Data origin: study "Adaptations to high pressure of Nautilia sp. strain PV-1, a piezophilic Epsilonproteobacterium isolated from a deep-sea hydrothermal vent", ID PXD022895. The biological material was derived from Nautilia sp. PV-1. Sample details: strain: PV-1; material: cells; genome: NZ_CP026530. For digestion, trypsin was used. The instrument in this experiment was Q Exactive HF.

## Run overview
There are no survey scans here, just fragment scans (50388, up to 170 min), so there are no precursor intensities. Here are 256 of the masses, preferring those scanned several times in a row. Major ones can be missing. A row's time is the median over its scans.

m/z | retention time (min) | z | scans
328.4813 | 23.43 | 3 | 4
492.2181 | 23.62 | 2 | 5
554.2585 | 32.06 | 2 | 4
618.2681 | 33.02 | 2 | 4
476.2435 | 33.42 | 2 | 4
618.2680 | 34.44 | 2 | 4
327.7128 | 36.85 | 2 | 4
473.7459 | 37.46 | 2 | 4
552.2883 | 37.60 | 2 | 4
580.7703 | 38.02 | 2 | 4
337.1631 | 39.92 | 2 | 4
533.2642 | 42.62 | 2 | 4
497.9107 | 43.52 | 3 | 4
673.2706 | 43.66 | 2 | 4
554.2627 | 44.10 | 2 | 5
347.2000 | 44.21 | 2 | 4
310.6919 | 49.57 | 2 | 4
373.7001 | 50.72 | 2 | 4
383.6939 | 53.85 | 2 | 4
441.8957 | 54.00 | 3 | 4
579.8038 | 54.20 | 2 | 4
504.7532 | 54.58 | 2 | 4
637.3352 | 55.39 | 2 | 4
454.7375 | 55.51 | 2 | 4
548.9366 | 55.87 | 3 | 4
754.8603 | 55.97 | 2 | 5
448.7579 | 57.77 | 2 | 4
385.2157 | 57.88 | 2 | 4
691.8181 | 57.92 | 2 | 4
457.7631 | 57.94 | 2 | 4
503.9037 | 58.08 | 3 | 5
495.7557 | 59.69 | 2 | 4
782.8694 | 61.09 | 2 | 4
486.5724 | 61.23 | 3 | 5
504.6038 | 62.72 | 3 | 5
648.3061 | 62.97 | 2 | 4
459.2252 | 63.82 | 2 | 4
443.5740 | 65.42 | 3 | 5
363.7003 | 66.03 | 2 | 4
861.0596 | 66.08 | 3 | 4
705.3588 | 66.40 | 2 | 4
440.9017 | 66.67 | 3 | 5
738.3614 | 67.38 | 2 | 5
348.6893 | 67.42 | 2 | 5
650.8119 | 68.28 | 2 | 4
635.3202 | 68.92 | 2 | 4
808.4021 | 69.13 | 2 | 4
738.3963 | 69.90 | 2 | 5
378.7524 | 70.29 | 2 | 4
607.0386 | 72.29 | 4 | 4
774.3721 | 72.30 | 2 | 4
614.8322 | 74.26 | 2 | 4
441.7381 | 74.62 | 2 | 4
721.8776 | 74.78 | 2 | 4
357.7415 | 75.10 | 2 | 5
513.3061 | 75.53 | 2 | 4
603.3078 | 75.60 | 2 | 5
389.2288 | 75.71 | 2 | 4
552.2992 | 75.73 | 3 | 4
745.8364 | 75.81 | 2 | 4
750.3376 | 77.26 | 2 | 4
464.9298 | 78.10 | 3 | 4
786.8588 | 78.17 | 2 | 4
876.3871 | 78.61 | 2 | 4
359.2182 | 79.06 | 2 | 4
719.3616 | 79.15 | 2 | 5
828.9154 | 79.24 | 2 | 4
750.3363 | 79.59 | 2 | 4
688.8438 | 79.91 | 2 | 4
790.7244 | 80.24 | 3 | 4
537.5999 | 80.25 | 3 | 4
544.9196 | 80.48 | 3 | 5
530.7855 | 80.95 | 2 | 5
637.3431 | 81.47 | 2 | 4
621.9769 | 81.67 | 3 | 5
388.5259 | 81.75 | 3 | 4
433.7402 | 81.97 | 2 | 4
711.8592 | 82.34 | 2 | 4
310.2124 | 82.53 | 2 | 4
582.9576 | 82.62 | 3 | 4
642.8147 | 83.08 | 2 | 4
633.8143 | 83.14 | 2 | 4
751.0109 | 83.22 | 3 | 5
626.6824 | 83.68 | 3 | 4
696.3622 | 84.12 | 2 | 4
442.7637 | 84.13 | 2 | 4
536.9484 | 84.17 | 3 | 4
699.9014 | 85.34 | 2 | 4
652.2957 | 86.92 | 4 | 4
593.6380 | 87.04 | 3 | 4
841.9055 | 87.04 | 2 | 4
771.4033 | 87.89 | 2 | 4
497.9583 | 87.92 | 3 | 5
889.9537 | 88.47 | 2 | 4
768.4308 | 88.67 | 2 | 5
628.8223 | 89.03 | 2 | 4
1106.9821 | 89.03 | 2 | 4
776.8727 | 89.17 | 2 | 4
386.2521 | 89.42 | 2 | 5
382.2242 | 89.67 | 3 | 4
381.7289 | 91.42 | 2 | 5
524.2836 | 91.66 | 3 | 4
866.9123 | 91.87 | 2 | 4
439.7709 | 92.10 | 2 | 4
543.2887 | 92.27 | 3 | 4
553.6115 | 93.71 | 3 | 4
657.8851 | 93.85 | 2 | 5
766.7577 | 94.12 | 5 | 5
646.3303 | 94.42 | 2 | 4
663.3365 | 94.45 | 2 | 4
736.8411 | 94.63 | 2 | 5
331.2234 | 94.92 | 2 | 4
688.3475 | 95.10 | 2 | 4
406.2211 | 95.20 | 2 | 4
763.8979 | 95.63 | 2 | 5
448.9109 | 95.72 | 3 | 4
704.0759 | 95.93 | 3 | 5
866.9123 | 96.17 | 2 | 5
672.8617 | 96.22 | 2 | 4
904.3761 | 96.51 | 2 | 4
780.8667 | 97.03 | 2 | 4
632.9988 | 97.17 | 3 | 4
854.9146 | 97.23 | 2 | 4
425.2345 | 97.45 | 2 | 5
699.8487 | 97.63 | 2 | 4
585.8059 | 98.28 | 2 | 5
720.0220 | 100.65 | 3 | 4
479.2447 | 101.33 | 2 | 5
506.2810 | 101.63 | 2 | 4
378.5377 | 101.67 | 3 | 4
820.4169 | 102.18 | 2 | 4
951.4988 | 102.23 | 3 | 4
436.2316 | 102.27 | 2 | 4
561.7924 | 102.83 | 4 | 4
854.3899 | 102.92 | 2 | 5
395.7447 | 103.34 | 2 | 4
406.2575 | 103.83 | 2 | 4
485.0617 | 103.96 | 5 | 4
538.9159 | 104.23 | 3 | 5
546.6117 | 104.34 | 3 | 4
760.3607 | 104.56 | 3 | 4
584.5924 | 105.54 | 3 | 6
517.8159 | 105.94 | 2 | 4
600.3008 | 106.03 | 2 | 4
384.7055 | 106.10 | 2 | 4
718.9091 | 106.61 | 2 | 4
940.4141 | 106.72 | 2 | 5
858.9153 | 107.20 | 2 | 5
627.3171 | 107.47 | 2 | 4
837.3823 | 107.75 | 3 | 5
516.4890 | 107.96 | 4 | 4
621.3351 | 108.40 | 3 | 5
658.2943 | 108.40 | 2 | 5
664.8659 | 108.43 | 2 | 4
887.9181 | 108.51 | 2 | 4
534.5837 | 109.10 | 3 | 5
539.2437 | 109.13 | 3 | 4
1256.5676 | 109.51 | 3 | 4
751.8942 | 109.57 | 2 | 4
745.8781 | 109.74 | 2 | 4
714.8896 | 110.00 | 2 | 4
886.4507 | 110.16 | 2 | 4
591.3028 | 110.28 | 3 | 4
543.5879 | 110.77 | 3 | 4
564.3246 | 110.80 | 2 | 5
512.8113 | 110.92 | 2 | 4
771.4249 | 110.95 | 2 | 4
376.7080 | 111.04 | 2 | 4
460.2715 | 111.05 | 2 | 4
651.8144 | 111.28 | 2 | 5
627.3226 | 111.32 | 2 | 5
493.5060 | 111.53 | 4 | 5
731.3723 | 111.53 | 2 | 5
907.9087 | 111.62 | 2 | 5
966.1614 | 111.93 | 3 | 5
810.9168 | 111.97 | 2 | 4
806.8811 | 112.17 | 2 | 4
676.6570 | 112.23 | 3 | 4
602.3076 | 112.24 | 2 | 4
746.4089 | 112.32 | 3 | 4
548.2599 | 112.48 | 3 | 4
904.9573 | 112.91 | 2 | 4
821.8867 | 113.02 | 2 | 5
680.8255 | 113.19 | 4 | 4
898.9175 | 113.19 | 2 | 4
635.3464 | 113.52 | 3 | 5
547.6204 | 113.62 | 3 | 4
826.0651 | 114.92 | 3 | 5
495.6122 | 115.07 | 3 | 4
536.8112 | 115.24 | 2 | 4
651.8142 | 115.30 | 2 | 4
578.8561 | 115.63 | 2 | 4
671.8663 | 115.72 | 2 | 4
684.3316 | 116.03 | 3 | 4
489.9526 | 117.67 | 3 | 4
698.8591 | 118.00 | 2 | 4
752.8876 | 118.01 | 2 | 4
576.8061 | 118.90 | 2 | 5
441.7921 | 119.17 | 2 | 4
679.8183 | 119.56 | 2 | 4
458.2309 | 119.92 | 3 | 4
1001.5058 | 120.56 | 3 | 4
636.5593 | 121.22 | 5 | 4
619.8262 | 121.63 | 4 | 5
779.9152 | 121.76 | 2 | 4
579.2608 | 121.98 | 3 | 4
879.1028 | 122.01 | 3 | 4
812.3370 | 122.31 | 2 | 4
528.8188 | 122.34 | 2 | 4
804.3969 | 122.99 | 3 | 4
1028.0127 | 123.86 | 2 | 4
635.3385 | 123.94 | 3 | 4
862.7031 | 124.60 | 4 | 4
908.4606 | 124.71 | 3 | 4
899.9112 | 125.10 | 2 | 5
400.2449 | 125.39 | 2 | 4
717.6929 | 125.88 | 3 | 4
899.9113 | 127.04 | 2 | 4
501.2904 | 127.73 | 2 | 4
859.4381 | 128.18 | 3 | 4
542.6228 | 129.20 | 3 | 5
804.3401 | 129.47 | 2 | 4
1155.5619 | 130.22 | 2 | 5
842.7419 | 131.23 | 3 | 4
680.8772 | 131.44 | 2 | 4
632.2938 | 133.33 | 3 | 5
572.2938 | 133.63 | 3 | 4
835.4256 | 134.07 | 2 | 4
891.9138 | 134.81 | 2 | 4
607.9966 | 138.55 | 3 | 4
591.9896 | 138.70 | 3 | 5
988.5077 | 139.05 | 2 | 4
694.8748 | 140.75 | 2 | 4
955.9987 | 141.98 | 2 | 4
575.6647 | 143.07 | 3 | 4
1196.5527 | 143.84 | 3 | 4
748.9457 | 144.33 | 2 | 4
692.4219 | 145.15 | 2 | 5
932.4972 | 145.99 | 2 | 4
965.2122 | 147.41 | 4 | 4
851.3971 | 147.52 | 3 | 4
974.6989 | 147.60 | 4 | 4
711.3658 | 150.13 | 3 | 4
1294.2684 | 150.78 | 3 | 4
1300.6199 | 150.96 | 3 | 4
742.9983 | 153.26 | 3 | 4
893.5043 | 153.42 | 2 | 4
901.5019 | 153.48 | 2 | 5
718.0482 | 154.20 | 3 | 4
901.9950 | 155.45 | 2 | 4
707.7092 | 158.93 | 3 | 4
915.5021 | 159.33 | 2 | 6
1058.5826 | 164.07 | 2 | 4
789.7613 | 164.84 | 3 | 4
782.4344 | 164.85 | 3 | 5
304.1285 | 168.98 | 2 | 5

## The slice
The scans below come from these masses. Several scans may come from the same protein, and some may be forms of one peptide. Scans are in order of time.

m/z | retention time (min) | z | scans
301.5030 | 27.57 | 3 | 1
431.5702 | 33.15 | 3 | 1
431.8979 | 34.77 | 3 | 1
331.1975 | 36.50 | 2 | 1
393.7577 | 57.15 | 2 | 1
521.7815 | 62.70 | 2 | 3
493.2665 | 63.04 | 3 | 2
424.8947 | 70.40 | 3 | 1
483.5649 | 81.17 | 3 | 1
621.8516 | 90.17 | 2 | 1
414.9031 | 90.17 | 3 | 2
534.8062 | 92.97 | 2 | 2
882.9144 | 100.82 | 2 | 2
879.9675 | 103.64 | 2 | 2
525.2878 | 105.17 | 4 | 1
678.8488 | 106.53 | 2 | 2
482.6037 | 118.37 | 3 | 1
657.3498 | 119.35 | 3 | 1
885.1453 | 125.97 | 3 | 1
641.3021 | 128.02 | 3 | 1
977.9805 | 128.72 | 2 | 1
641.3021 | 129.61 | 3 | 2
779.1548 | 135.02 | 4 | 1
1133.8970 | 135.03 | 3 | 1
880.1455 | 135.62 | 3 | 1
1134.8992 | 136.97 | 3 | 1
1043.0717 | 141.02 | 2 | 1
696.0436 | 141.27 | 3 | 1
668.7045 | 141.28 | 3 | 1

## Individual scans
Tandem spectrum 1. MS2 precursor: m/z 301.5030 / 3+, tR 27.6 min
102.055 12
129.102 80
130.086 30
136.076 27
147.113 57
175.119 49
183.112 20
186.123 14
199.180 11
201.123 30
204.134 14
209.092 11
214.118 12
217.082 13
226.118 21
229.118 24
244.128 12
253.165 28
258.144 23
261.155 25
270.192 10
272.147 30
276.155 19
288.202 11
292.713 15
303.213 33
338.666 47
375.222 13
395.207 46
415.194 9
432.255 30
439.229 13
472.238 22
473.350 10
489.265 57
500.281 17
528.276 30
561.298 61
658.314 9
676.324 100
Ions assigned: [(175.12, "y1+"), (303.21, "y2+"), (432.26, "y3+"), (561.30, "y4+"), (676.32, "y5+"), (338.67, "y5++"), (395.21, "y6++"), (272.15, "y4-H2O++"), (658.31, "y5-H2O+"), (199.18, "a2+"), (102.06, "imm(E)")]
Possible sequences:
1. ILDEEKR (prob. 0.99)

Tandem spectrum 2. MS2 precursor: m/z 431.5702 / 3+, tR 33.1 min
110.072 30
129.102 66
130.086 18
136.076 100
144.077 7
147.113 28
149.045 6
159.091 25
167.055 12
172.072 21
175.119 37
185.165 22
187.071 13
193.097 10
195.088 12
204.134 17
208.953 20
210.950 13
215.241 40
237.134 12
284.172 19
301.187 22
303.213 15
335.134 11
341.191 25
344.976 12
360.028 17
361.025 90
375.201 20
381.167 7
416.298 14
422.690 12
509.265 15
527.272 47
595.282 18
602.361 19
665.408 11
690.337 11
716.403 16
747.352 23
Ions assigned: [(175.12, "y1+"), (303.21, "y2+"), (416.30, "y3+"), (602.36, "y5+"), (716.40, "y6+"), (136.08, "imm(Y)")]
Possible sequences:
1. KYGEVNGEIKR (prob. 0.99)

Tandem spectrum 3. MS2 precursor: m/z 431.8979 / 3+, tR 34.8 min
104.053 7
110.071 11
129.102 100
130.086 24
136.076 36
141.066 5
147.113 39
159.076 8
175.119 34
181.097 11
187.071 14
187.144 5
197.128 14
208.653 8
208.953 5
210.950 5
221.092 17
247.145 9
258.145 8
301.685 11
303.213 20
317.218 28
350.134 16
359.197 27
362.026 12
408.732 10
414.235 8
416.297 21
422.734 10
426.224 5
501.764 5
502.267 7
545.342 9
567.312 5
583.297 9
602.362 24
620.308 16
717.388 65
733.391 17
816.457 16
Against scan 2, the neutral mass is about 0.98 Da heavier. Shared peaks include scan 2's y1+, y2+, y3+ and y5+. Moved by the same mass: scan 2's y6+ to 717.39.
Ions assigned: [(175.12, "y1+"), (303.21, "y2+"), (416.30, "y3+"), (208.65, "y3++"), (545.34, "y4+"), (602.36, "y5+"), (301.69, "y5++"), (717.39, "y6+"), (359.20, "y6++"), (816.46, "y7+"), (408.73, "y7++"), (501.76, "y9++"), (583.30, "y10++"), (426.22, "prec-NH3+++"), (159.08, "int. GE-CO"), (187.07, "int. GE"), (221.09, "int. YG"), (350.13, "int. YGE"), (136.08, "imm(Y)")]
Possible sequences:
1. KYGEVN[Deamidated]GEIKR (prob. 0.99)

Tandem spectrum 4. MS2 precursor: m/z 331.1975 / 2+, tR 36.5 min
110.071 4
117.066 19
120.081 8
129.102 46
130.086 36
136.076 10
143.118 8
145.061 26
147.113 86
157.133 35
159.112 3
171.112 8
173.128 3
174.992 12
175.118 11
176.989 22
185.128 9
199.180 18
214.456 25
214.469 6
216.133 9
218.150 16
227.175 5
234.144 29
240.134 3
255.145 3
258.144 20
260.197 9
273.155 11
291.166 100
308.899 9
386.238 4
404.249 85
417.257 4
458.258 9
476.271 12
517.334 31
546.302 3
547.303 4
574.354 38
Ions assigned: [(147.11, "y1+"), (234.14, "y2+"), (291.17, "y3+"), (404.25, "y4+"), (517.33, "y5+"), (574.35, "y6+"), (145.06, "b2+"), (258.14, "b3+"), (129.10, "y1-H2O+"), (130.09, "y1-NH3+"), (216.13, "y2-H2O+"), (273.16, "y3-H2O+"), (386.24, "y4-H2O+"), (240.13, "b3-H2O+"), (117.07, "a2+"), (143.12, "int. GL-CO"), (171.11, "int. GL"), (199.18, "int. LI-CO"), (227.18, "int. LI")]
Possible sequences:
1. SGLIGSK (prob. 0.99)

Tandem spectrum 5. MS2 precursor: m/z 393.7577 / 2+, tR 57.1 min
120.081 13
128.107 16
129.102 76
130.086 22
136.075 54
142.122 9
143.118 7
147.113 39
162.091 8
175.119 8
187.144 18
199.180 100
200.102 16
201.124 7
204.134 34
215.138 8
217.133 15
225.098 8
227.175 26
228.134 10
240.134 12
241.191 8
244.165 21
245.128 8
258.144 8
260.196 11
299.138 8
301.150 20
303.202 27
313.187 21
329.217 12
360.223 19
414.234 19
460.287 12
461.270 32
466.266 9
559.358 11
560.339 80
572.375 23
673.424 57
Ions assigned: [(147.11, "y1+"), (204.13, "y2+"), (303.20, "y3+"), (360.22, "y4+"), (461.27, "y5+"), (560.34, "y6+"), (673.42, "y7+"), (227.18, "b2+"), (129.10, "y1-H2O+"), (130.09, "y1-NH3+"), (199.18, "a2+"), (201.12, "int. VT"), (240.13, "int. VTG-H2O"), (258.14, "int. VTG")]
Possible sequences:
1. LIVTGVGK (prob. 0.99)

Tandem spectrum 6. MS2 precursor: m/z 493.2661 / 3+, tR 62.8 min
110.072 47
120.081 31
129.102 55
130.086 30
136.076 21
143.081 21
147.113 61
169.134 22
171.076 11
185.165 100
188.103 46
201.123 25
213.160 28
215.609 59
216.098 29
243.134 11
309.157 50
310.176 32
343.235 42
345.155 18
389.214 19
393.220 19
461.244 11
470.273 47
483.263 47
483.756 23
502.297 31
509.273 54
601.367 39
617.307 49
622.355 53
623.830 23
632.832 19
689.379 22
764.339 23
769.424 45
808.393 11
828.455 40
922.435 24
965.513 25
Ions assigned: [(147.11, "y1+"), (389.21, "y3+"), (502.30, "y4+"), (601.37, "y5+"), (470.27, "b4+"), (617.31, "b5+"), (309.16, "b5++"), (764.34, "b6+"), (129.10, "y1-H2O+"), (130.09, "y1-NH3+")]
Possible sequences:
1. RLEAM[Oxidation]M[Oxidation]IVLNQK (prob. 0.99)

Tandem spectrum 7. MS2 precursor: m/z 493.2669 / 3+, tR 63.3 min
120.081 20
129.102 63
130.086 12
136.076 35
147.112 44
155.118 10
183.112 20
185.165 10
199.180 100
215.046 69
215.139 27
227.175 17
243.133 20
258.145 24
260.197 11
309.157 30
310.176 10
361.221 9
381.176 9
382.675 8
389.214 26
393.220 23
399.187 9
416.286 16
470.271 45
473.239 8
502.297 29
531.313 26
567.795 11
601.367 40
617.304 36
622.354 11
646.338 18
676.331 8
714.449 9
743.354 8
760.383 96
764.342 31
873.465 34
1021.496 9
Same precursor as scan 6. The peaks in common include that scan's b4+, b5+, b5++, b6+, y1+, y3+, y4+ and y5+.
Ions assigned: [(147.11, "y1+"), (389.21, "y3+"), (502.30, "y4+"), (601.37, "y5+"), (714.45, "y6+"), (470.27, "b4+"), (617.30, "b5+"), (309.16, "b5++"), (764.34, "b6+"), (382.68, "b6++"), (129.10, "y1-H2O+"), (130.09, "y1-NH3+"), (258.15, "y2-NH3+")]
Possible sequences:
1. RLEAM[Oxidation]M[Oxidation]IVLNQK (prob. 0.99)

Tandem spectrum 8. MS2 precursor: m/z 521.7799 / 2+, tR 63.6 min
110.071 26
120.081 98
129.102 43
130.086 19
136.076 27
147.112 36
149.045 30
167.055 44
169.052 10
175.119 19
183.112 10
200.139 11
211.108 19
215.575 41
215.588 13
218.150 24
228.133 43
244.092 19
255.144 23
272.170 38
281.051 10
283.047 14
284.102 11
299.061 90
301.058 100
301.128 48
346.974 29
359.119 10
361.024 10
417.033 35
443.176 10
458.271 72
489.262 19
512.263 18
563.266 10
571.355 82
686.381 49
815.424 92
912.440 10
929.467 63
Ions assigned: [(175.12, "y1+"), (272.17, "y2+"), (458.27, "y4+"), (571.36, "y5+"), (686.38, "y6+"), (815.42, "y7+"), (929.47, "y8+"), (228.13, "b2+"), (255.14, "y2-NH3+"), (912.44, "y8-NH3+"), (211.11, "b2-NH3+"), (200.14, "a2+"), (359.12, "int. NED")]
Possible sequences:
1. INEDISVPR (prob. 0.99)

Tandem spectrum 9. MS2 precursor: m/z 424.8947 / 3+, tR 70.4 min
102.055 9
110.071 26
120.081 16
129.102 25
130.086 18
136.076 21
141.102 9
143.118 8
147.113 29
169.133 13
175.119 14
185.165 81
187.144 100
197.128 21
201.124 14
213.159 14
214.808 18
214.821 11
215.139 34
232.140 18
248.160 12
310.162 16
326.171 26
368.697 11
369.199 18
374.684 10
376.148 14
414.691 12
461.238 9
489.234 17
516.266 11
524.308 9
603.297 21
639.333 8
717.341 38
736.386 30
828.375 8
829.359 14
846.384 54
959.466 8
Ions assigned: [(175.12, "y1+"), (232.14, "y2+"), (369.20, "y3+"), (516.27, "y4+"), (603.30, "y5+"), (717.34, "y6+"), (846.38, "y7+"), (959.47, "y8+"), (213.16, "b2+"), (828.38, "y7-H2O+"), (829.36, "y7-NH3+"), (414.69, "y7-H2O++"), (185.17, "a2+"), (187.14, "int. IT-CO"), (197.13, "int. IT-H2O"), (215.14, "int. IT"), (102.06, "imm(E)"), (110.07, "imm(H)"), (120.08, "imm(F)")]
Possible sequences:
1. VITLENSFHGR (prob. 0.99)

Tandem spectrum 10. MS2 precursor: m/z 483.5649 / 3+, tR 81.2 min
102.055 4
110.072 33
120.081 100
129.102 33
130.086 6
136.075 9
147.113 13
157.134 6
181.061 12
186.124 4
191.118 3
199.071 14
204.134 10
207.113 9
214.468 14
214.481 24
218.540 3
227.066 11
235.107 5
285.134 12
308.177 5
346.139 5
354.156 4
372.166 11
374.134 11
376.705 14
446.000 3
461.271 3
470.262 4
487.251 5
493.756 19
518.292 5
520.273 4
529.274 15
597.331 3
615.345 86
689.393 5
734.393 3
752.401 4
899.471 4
Ions assigned: [(147.11, "y1+"), (204.13, "y2+"), (461.27, "y5+"), (518.29, "y6+"), (615.35, "y7+"), (308.18, "y7++"), (752.40, "y8+"), (376.71, "y8++"), (899.47, "y9+"), (493.76, "y10++"), (529.27, "y11++"), (129.10, "y1-H2O+"), (130.09, "y1-NH3+"), (186.12, "y2-H2O+"), (597.33, "y7-H2O+"), (734.39, "y8-H2O+"), (520.27, "y11-H2O++"), (227.07, "b2-H2O+"), (374.13, "b3-H2O+"), (102.06, "a1+"), (207.11, "int. SF-CO"), (235.11, "int. SF"), (285.13, "int. FH"), (354.16, "int. SFH-H2O"), (372.17, "int. SFH"), (110.07, "imm(H)"), (120.08, "imm(F)")]
Possible sequences:
1. EDFASFHPGGSLGK (prob. 0.99)

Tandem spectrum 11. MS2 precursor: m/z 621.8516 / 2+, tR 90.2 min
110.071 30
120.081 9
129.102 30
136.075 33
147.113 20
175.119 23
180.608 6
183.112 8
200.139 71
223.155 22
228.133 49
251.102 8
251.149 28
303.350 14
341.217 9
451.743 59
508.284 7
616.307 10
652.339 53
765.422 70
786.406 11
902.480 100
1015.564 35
Ions assigned: [(175.12, "y1+"), (652.34, "y5+"), (765.42, "y6+"), (902.48, "y7+"), (451.74, "y7++"), (1015.56, "y8+"), (508.28, "y8++"), (228.13, "b2+"), (341.22, "b3+"), (200.14, "a2+"), (223.16, "int. IH-CO"), (251.15, "int. IH"), (110.07, "imm(H)"), (136.08, "imm(Y)")]
Possible sequences:
1. NIIHISNLYR (prob. 0.99)

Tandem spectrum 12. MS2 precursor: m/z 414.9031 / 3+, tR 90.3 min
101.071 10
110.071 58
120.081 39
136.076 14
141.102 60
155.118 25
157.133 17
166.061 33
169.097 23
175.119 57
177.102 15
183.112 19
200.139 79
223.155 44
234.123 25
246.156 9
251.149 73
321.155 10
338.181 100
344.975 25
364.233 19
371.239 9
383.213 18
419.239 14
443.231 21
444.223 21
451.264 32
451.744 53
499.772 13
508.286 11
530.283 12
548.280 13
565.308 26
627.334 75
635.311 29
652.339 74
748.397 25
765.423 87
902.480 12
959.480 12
Same neutral mass as scan 11, at another charge and at about the same time. The peaks in common include scan 11's y1+, y5+, y6+, y7+, y7++ and y8++.
Ions assigned: [(175.12, "y1+"), (338.18, "y2+"), (451.26, "y3+"), (565.31, "y4+"), (652.34, "y5+"), (765.42, "y6+"), (383.21, "y6++"), (902.48, "y7+"), (451.74, "y7++"), (508.29, "y8++"), (321.16, "y2-NH3+"), (548.28, "y4-NH3+"), (635.31, "y5-NH3+"), (748.40, "y6-NH3+"), (443.23, "y7-NH3++"), (499.77, "y8-NH3++"), (200.14, "a2+"), (223.16, "int. IH-CO"), (251.15, "int. IH"), (364.23, "int. IIH"), (110.07, "imm(H)"), (136.08, "imm(Y)")]
Possible sequences:
1. NIIHISNLYR (prob. 0.99)

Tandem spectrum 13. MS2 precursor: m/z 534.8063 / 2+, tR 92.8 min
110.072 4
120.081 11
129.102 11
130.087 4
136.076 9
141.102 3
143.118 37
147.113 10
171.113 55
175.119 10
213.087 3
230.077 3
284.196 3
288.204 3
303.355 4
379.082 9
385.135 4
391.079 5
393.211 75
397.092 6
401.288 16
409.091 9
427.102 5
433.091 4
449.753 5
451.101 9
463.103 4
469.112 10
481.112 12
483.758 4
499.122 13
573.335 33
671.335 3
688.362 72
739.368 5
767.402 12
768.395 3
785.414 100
Ions assigned: [(175.12, "y1+"), (288.20, "y2+"), (401.29, "y3+"), (573.34, "y5+"), (688.36, "y6+"), (785.41, "y7+"), (393.21, "y7++"), (449.75, "y8++"), (171.11, "b2+"), (284.20, "b3+"), (671.34, "y6-NH3+"), (767.40, "y7-H2O+"), (768.40, "y7-NH3+"), (143.12, "a2+"), (213.09, "int. PN[Deamidated]"), (385.14, "int. PN[Deamidated]GD")]
Possible sequences:
1. AVLPN[Deamidated]GDIIR (prob. 0.99)

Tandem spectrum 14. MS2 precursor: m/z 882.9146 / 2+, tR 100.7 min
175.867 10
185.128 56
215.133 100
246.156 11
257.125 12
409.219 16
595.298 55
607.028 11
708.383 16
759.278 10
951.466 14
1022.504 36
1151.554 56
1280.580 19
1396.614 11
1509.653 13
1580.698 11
Ions assigned: [(246.16, "y2+"), (409.22, "y3+"), (595.30, "y4+"), (708.38, "y5+"), (951.47, "y7+"), (1022.50, "y8+"), (1151.55, "y9+"), (1280.58, "y10+"), (1509.65, "y12+"), (1580.70, "y13+"), (185.13, "b2+"), (257.13, "int. AAN")]
Possible sequences:
1. IAANDEEANEIWYAR (prob. 0.99)

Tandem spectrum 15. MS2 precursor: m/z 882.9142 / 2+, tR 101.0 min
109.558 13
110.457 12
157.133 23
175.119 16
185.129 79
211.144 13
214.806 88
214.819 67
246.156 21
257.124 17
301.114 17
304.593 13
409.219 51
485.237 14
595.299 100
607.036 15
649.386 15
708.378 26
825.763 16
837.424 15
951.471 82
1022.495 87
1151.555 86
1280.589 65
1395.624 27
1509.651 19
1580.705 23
Same precursor as scan 14 and at about the same time. Shared peaks include scan 14's y4+, y5+, y7+, y8+, y9+, y10+, y12+ and y13+.
Ions assigned: [(175.12, "y1+"), (246.16, "y2+"), (409.22, "y3+"), (595.30, "y4+"), (708.38, "y5+"), (837.42, "y6+"), (951.47, "y7+"), (1022.50, "y8+"), (1151.56, "y9+"), (1280.59, "y10+"), (1395.62, "y11+"), (1509.65, "y12+"), (1580.71, "y13+"), (185.13, "b2+"), (485.24, "b5+"), (157.13, "a2+"), (257.12, "int. AAN"), (301.11, "int. AND")]
Possible sequences:
1. IAANDEEANEIWYAR (prob. 0.99)

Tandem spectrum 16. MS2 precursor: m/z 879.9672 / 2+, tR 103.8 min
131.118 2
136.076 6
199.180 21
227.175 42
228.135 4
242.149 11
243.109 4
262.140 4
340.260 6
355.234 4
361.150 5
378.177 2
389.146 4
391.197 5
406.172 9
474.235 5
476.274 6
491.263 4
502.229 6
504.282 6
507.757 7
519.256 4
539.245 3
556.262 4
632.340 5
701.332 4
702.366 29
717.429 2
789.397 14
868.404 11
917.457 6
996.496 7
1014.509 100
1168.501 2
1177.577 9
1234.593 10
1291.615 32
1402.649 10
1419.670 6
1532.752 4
Ions assigned: none made
Possible sequences: unknown

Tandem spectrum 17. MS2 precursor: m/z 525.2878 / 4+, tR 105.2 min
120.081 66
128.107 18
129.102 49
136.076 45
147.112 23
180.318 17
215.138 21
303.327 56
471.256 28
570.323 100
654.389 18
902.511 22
Ions assigned: [(147.11, "y1+"), (654.39, "y6+"), (902.51, "y8+"), (471.26, "b5+"), (570.32, "b6+"), (129.10, "y1-H2O+"), (120.08, "imm(F)")]
Possible sequences:
1. KDGVAVIGGDGQVTFGHTVLK (prob. 0.90)

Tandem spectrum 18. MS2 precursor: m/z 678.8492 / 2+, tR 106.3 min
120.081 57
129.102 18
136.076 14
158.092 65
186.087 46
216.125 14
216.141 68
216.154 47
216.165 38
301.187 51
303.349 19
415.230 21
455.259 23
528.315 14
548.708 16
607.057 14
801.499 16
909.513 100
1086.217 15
Ions assigned: [(301.19, "y3+"), (415.23, "y4+"), (528.32, "y5+"), (909.51, "y9+"), (455.26, "y9++"), (186.09, "b2+"), (129.10, "y1-H2O+"), (158.09, "a2+"), (120.08, "imm(F)")]
Possible sequences:
1. NAFDPNGILNPGK (prob. 0.90)

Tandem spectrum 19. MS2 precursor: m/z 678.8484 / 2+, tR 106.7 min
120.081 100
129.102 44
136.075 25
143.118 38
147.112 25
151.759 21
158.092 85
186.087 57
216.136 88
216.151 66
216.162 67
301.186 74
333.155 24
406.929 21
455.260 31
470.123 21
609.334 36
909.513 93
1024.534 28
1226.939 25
Same precursor as scan 18 and at about the same time. The peaks in common include scan 18's b2+, y3+, y9+ and y9++.
Ions assigned: [(147.11, "y1+"), (301.19, "y3+"), (909.51, "y9+"), (455.26, "y9++"), (1024.53, "y10+"), (186.09, "b2+"), (333.16, "b3+"), (129.10, "y1-H2O+"), (158.09, "a2+"), (609.33, "int. PNGILN"), (120.08, "imm(F)")]
Possible sequences:
1. NAFDPNGILNPGK (prob. 0.90)

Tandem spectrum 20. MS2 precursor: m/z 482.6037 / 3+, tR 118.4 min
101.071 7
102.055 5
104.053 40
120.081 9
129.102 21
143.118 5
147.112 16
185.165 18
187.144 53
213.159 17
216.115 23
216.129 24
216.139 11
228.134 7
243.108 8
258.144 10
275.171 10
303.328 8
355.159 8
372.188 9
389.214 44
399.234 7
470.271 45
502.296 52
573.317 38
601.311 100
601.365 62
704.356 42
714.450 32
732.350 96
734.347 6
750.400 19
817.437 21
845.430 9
Relative to scan 6, this peptide measures about 31.99 Da lighter. The peaks in common include that scan's b4+, y1+, y3+, y4+ and y5+. Shifted by that mass: that scan's b6+ to 732.35.
Ions assigned: [(147.11, "y1+"), (275.17, "y2+"), (389.21, "y3+"), (502.30, "y4+"), (601.37, "y5+"), (714.45, "y6+"), (399.23, "b3+"), (470.27, "b4+"), (601.31, "b5+"), (732.35, "b6+"), (845.43, "b7+"), (129.10, "y1-H2O+"), (258.14, "y2-NH3+"), (372.19, "y3-NH3+"), (573.32, "a5+"), (704.36, "a6+"), (817.44, "a7+"), (185.17, "int. IV-CO"), (213.16, "int. IV"), (228.13, "int. LN"), (243.11, "int. NQ"), (101.07, "imm(Q)"), (102.06, "imm(E)"), (104.05, "imm(M)")]
Possible sequences:
1. RLEAMMIVLNQK (prob. 0.99)

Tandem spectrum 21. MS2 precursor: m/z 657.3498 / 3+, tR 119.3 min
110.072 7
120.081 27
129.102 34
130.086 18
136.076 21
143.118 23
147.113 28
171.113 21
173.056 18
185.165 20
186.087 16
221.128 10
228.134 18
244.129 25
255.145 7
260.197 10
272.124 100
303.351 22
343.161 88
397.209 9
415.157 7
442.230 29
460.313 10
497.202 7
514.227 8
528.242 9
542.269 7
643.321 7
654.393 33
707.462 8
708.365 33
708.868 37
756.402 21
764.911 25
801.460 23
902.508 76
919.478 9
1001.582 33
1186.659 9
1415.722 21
Compared with scan 17, this peptide measures about 128.09 Da lighter. Recurring here: scan 17's y1+, y6+ and y8+. Moved by the same mass: scan 17's b5+ to 343.16 (b4+ here), b6+ to 442.23 (b5+ here).
Ions assigned: [(147.11, "y1+"), (260.20, "y2+"), (460.31, "y4+"), (654.39, "y6+"), (801.46, "y7+"), (902.51, "y8+"), (1001.58, "y9+"), (1186.66, "y11+"), (1415.72, "y14+"), (708.37, "y14++"), (764.91, "y15++"), (173.06, "b2+"), (272.12, "b3+"), (343.16, "b4+"), (442.23, "b5+"), (129.10, "y1-H2O+"), (130.09, "y1-NH3+"), (756.40, "y15-NH3++"), (244.13, "a3+"), (143.12, "int. VA-CO"), (171.11, "int. VA"), (186.09, "int. GQ"), (228.13, "int. QV"), (110.07, "imm(H)"), (120.08, "imm(F)"), (708.87, "y14++ iso1")]
Possible sequences:
1. DGVAVIGGDGQVTFGHTVLK (prob. 0.99)

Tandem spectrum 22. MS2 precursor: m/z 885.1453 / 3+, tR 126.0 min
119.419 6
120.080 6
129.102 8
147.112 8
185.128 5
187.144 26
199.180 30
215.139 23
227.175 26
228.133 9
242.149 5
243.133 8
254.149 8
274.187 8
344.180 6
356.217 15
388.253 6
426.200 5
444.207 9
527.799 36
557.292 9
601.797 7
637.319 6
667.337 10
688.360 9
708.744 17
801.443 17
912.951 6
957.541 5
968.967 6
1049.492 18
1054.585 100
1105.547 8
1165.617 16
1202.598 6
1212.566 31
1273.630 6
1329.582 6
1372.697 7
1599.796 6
Ions assigned: [(147.11, "y1+"), (388.25, "y3+"), (688.36, "y6+"), (801.44, "y7+"), (957.54, "y9+"), (1054.59, "y10+"), (527.80, "y10++"), (227.18, "b2+"), (356.22, "b3+"), (1202.60, "b10+"), (601.80, "b10++"), (1273.63, "b11+"), (637.32, "b11++"), (1372.70, "b12+"), (129.10, "y1-H2O+"), (557.29, "y5-NH3+"), (1165.62, "y11-NH3+"), (199.18, "a2+"), (215.14, "int. LE-CO"), (228.13, "int. VQ"), (242.15, "int. LQ"), (243.13, "int. LE"), (254.15, "int. PGV")]
Possible sequences:
1. ILEIDEKDM[Oxidation]VAVVQPGVINADLQK (prob. 0.90)

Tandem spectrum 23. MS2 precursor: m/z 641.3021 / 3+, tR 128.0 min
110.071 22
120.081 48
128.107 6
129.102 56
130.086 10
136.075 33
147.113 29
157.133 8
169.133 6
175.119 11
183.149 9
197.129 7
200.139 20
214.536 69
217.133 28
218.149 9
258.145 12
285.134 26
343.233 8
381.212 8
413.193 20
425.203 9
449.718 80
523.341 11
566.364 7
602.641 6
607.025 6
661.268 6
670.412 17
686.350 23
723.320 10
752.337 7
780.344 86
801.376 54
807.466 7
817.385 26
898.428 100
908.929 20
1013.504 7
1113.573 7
Ions assigned: [(147.11, "y1+"), (218.15, "y2+"), (381.21, "y3+"), (686.35, "y6+"), (801.38, "y7+"), (898.43, "y8+"), (449.72, "y8++"), (285.13, "b2+"), (413.19, "b3+"), (723.32, "b5+"), (780.34, "b6+"), (129.10, "y1-H2O+"), (130.09, "y1-NH3+"), (200.14, "y2-H2O+"), (110.07, "imm(H)"), (120.08, "imm(F)"), (136.08, "imm(Y)")]
Possible sequences:
1. FHQYFGPFPDGFTYAK (prob. 0.99)

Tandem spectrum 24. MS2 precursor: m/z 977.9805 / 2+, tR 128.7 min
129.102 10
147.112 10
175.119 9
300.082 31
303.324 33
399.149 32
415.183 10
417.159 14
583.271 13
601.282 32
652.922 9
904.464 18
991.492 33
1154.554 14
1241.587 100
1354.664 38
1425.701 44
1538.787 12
Ions assigned: [(147.11, "y1+"), (904.46, "y8+"), (991.49, "y9+"), (1154.55, "y10+"), (1241.59, "y11+"), (1354.66, "y12+"), (1425.70, "y13+"), (1538.79, "y14+"), (417.16, "b4+"), (601.28, "b6+"), (129.10, "y1-H2O+"), (300.08, "b3-H2O+"), (399.15, "b4-H2O+"), (583.27, "b6-H2O+")]
Possible sequences:
1. DDSVLAISYSGESEELIK (prob. 0.90)

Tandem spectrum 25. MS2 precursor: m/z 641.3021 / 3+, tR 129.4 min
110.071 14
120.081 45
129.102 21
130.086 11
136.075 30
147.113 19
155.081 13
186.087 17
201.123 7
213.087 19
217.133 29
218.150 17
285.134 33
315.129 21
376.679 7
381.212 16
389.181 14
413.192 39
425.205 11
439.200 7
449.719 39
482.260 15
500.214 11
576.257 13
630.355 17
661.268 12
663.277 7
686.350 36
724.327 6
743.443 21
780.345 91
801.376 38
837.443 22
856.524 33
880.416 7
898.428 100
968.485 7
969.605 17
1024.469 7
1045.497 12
Same precursor as scan 23. The peaks in common include that scan's b6+, y1+, y2+, y3+, y6+, y7+, y8+ and y8++.
Ions assigned: [(147.11, "y1+"), (218.15, "y2+"), (381.21, "y3+"), (482.26, "y4+"), (686.35, "y6+"), (801.38, "y7+"), (898.43, "y8+"), (449.72, "y8++"), (1045.50, "y9+"), (285.13, "b2+"), (413.19, "b3+"), (576.26, "b4+"), (780.35, "b6+"), (439.20, "b7++"), (1024.47, "b8+"), (129.10, "y1-H2O+"), (130.09, "y1-NH3+"), (201.12, "y2-NH3+"), (880.42, "y8-H2O+"), (155.08, "int. GP"), (213.09, "int. PD"), (110.07, "imm(H)"), (120.08, "imm(F)"), (136.08, "imm(Y)")]
Possible sequences:
1. FHQYFGPFPDGFTYAK (prob. 0.99)

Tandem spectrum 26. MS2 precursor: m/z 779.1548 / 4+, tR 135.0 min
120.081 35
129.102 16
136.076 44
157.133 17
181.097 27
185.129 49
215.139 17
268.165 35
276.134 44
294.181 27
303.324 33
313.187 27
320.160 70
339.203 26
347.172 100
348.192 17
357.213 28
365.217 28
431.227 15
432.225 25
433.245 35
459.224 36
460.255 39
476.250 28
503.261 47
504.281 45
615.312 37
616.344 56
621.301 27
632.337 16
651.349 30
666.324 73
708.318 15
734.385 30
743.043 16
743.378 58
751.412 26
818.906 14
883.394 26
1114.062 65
Ions assigned: [(1114.06, "y20++"), (743.04, "y20+++"), (185.13, "b2+"), (357.21, "b4+"), (129.10, "y1-H2O+"), (339.20, "b4-H2O+"), (157.13, "a2+"), (120.08, "imm(F)")]
Possible sequences:
1. IAATLASTGTPSFFLHPTEALHGDLGM[Oxidation]ITK (prob. 0.60)

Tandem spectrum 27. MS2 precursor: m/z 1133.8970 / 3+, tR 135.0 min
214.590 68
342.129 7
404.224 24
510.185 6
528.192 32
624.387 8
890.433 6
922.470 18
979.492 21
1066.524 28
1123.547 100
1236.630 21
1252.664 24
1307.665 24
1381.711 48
Ions assigned: [(404.22, "y4+"), (922.47, "y9+"), (979.49, "y10+"), (1066.52, "y11+"), (1123.55, "y12+"), (1236.63, "y13+"), (1307.67, "y14+"), (624.39, "b5+"), (1252.66, "b12+"), (1381.71, "b13+"), (890.43, "b17++"), (342.13, "int. PED"), (528.19, "int. PEDGE")]
Possible sequences:
1. HIFILSGNGDVVEPEDGELAAIGSGGNYAISAAR (prob. 0.90)

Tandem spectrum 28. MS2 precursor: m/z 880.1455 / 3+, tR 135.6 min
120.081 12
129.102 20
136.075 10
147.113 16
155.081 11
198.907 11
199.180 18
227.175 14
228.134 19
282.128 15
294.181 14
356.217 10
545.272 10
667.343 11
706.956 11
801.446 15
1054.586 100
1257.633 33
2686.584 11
Ions assigned: [(147.11, "y1+"), (801.45, "y7+"), (1054.59, "y10+"), (227.18, "b2+"), (356.22, "b3+"), (1257.63, "b11+"), (129.10, "y1-H2O+"), (199.18, "a2+"), (155.08, "int. PG"), (228.13, "int. VQ")]
Possible sequences:
1. ILEIDEKDMVAVVQPGVINADLQK at M+1 (prob. 0.90)

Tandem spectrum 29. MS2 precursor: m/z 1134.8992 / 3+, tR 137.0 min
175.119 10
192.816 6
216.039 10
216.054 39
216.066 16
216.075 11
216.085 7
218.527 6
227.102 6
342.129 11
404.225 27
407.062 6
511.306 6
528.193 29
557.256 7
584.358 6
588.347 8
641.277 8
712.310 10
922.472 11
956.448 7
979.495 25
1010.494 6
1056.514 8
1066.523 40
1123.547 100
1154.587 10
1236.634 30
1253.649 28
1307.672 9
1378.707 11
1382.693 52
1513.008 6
Ions assigned: [(175.12, "y1+"), (404.23, "y4+"), (588.35, "y6+"), (922.47, "y9+"), (979.50, "y10+"), (1066.52, "y11+"), (1123.55, "y12+"), (1236.63, "y13+"), (1307.67, "y14+"), (1378.71, "y15+"), (511.31, "b4+"), (1154.59, "b11+"), (1253.65, "b12+"), (1382.69, "b13+"), (227.10, "int. EP"), (342.13, "int. PED"), (528.19, "int. PEDGE"), (641.28, "int. PEDGEL")]
Possible sequences:
1. HIFILSGN[Deamidated]GDVVEPEDGELAAIGSGGNYAISAAR at M+2 (prob. 0.90)

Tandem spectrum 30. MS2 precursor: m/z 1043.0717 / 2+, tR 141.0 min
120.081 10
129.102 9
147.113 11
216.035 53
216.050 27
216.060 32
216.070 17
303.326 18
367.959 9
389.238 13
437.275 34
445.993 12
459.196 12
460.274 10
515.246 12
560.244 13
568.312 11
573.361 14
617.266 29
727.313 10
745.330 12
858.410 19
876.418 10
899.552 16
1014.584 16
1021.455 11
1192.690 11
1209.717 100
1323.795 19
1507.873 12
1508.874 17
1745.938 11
Ions assigned: [(147.11, "y1+"), (389.24, "y3+"), (460.27, "y4+"), (573.36, "y5+"), (899.55, "y9+"), (1209.72, "y12+"), (1507.87, "y16+"), (876.42, "b11+"), (129.10, "y1-H2O+"), (1192.69, "y12-NH3+"), (459.20, "b6-H2O+"), (560.24, "b7-H2O+"), (617.27, "b8-H2O+"), (745.33, "b10-H2O+"), (858.41, "b11-H2O+"), (120.08, "imm(F)"), (1508.87, "y16+ iso1")]
Possible sequences:
1. GAGSGFTGGALPVNGGIVLALEK (prob. 0.90)

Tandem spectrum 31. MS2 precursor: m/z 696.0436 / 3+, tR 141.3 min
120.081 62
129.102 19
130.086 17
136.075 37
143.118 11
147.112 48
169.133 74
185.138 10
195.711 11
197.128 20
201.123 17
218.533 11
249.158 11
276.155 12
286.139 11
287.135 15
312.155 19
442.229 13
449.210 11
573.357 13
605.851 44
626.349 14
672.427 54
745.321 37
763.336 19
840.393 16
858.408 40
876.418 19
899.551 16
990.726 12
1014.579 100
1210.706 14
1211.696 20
Relative to scan 30, this peptide measures about 0.98 Da heavier. The peaks in common include scan 30's b11+, y1+, y5+ and y9+. Moved by the same mass: scan 30's y12+ to 1210.71.
Ions assigned: [(147.11, "y1+"), (276.16, "y2+"), (573.36, "y5+"), (672.43, "y6+"), (899.55, "y9+"), (1014.58, "y10+"), (1210.71, "y12+"), (605.85, "y12++"), (763.34, "b10+"), (876.42, "b11+"), (129.10, "y1-H2O+"), (130.09, "y1-NH3+"), (745.32, "b10-H2O+"), (858.41, "b11-H2O+"), (169.13, "int. PV-CO"), (197.13, "int. PV"), (287.14, "int. TGGA"), (312.16, "int. PVN[Deamidated]"), (120.08, "imm(F)")]
Possible sequences:
1. GAGSGFTGGALPVN[Deamidated]GGIVLALEK (prob. 0.90)

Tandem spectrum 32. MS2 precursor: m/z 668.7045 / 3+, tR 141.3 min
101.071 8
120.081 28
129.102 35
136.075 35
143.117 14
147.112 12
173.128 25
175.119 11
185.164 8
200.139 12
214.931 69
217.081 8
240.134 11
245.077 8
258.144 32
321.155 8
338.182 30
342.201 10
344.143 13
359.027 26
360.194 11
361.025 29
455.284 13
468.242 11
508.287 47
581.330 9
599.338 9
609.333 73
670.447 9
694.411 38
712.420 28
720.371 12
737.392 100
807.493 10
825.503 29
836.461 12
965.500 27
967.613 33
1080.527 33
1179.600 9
Ions assigned: [(175.12, "y1+"), (338.18, "y2+"), (508.29, "y4+"), (609.33, "y5+"), (737.39, "y6+"), (836.46, "y7+"), (965.50, "y8+"), (1080.53, "y9+"), (1179.60, "y10+"), (258.14, "b2+"), (599.34, "b5+"), (712.42, "b6+"), (825.50, "b7+"), (321.16, "y2-NH3+"), (720.37, "y6-NH3+"), (360.19, "y6-H2O++"), (240.13, "b2-H2O+"), (468.24, "b4-H2O+"), (581.33, "b5-H2O+"), (694.41, "b6-H2O+"), (807.49, "b7-H2O+"), (217.08, "int. DE-CO"), (245.08, "int. DE"), (342.20, "int. N[Deamidated]IL"), (344.14, "int. VDE"), (455.28, "int. N[Deamidated]ILL"), (101.07, "imm(Q)"), (136.08, "imm(Y)")]
Possible sequences:
1. EKN[Deamidated]ILLIVDEVQTGIYR (prob. 0.95)

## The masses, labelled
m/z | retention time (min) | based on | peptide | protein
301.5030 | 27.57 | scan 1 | ILDEEKR | argD
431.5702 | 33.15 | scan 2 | KYGEVNGEIKR | argD
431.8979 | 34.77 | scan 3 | KYGEVN[Deamidated]GEIKR | argD
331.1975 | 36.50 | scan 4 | SGLIGSK | Carbohydrate isomerase, KpsF/GutQ family (B9L6I9)
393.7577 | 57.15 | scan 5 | LIVTGVGK | Carbohydrate isomerase, KpsF/GutQ family (B9L6I9)
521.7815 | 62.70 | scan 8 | INEDISVPR | Glycolate oxidase subunit glcd (B9L9B2)
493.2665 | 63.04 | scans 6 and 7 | RLEAM[Oxidation]M[Oxidation]IVLNQK | hslV
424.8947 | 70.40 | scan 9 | VITLENSFHGR | argD
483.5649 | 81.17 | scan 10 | EDFASFHPGGSLGK | Carbohydrate isomerase, KpsF/GutQ family (B9L6I9)
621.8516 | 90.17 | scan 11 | NIIHISNLYR | argD
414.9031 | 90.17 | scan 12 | NIIHISNLYR | argD
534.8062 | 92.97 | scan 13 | AVLPN[Deamidated]GDIIR | Glycolate oxidase subunit glcd (B9L9B2)
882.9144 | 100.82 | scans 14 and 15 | IAANDEEANEIWYAR | Glycolate oxidase subunit glcd (B9L9B2)
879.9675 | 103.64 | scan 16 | unlabelled | -
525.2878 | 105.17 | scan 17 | KDGVAVIGGDGQVTFGHTVLK | hslV
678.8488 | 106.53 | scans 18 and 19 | NAFDPNGILNPGK | Glycolate oxidase subunit glcd (B9L9B2)
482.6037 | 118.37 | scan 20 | RLEAMMIVLNQK | hslV
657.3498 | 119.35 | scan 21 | DGVAVIGGDGQVTFGHTVLK | hslV
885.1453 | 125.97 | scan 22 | ILEIDEKDM[Oxidation]VAVVQPGVINADLQK | Glycolate oxidase subunit glcd (B9L9B2)
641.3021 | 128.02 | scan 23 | FHQYFGPFPDGFTYAK | argD
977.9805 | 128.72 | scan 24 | DDSVLAISYSGESEELIK | Carbohydrate isomerase, KpsF/GutQ family (B9L6I9)
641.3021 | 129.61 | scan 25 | FHQYFGPFPDGFTYAK | argD
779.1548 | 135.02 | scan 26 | IAATLASTGTPSFFLHPTEALHGDLGM[Oxidation]ITK (uncertain) | Carbohydrate isomerase, KpsF/GutQ family (B9L6I9), if the peptide is right
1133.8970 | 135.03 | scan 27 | HIFILSGNGDVVEPEDGELAAIGSGGNYAISAAR | hslV
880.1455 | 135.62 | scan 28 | ILEIDEKDMVAVVQPGVINADLQK at M+1 | Glycolate oxidase subunit glcd (B9L9B2)
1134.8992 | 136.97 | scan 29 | HIFILSGN[Deamidated]GDVVEPEDGELAAIGSGGNYAISAAR at M+2 | hslV
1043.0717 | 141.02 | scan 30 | GAGSGFTGGALPVNGGIVLALEK | Glycolate oxidase subunit glcd (B9L9B2)
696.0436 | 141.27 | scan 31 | GAGSGFTGGALPVN[Deamidated]GGIVLALEK | Glycolate oxidase subunit glcd (B9L9B2)
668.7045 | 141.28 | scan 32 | EKN[Deamidated]ILLIVDEVQTGIYR | argD

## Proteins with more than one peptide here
- Scans 1, 2, 3, 9, 11, 12, 23, 25 and 32: 6 peptides of Acetylornithine aminotransferase (argD, B9LA66, Nautilia profundicola). These scans cover residues 60-69, 109-119, 122-132, 145-160, 204-220 and 285-291 of its 388 residues.
- Scans 4, 5, 10 and 24: 4 peptides of Carbohydrate isomerase, KpsF/GutQ family (NAMH_1590, B9L6I9, Nautilia profundicola). These scans cover residues 40-54, 85-102 and 175-188 of its 314 residues. Scan 26 may belong here too.
- Scans 6, 7, 17, 20, 21, 27 and 29: 4 peptides of ATP-dependent protease subunit HslV (hslV, B9L5M4, Nautilia profundicola). These scans cover residues 15-35 and 97-142 of its 182 residues.
- Scans 8, 13, 14, 15, 18, 19, 22, 28, 30 and 31: 6 peptides of Glycolate oxidase subunit glcd (NAMH_0817, B9L9B2, Nautilia profundicola). These scans cover residues 70-92, 97-120, 169-178, 310-324, 339-347 and 445-457 of its 460 residues.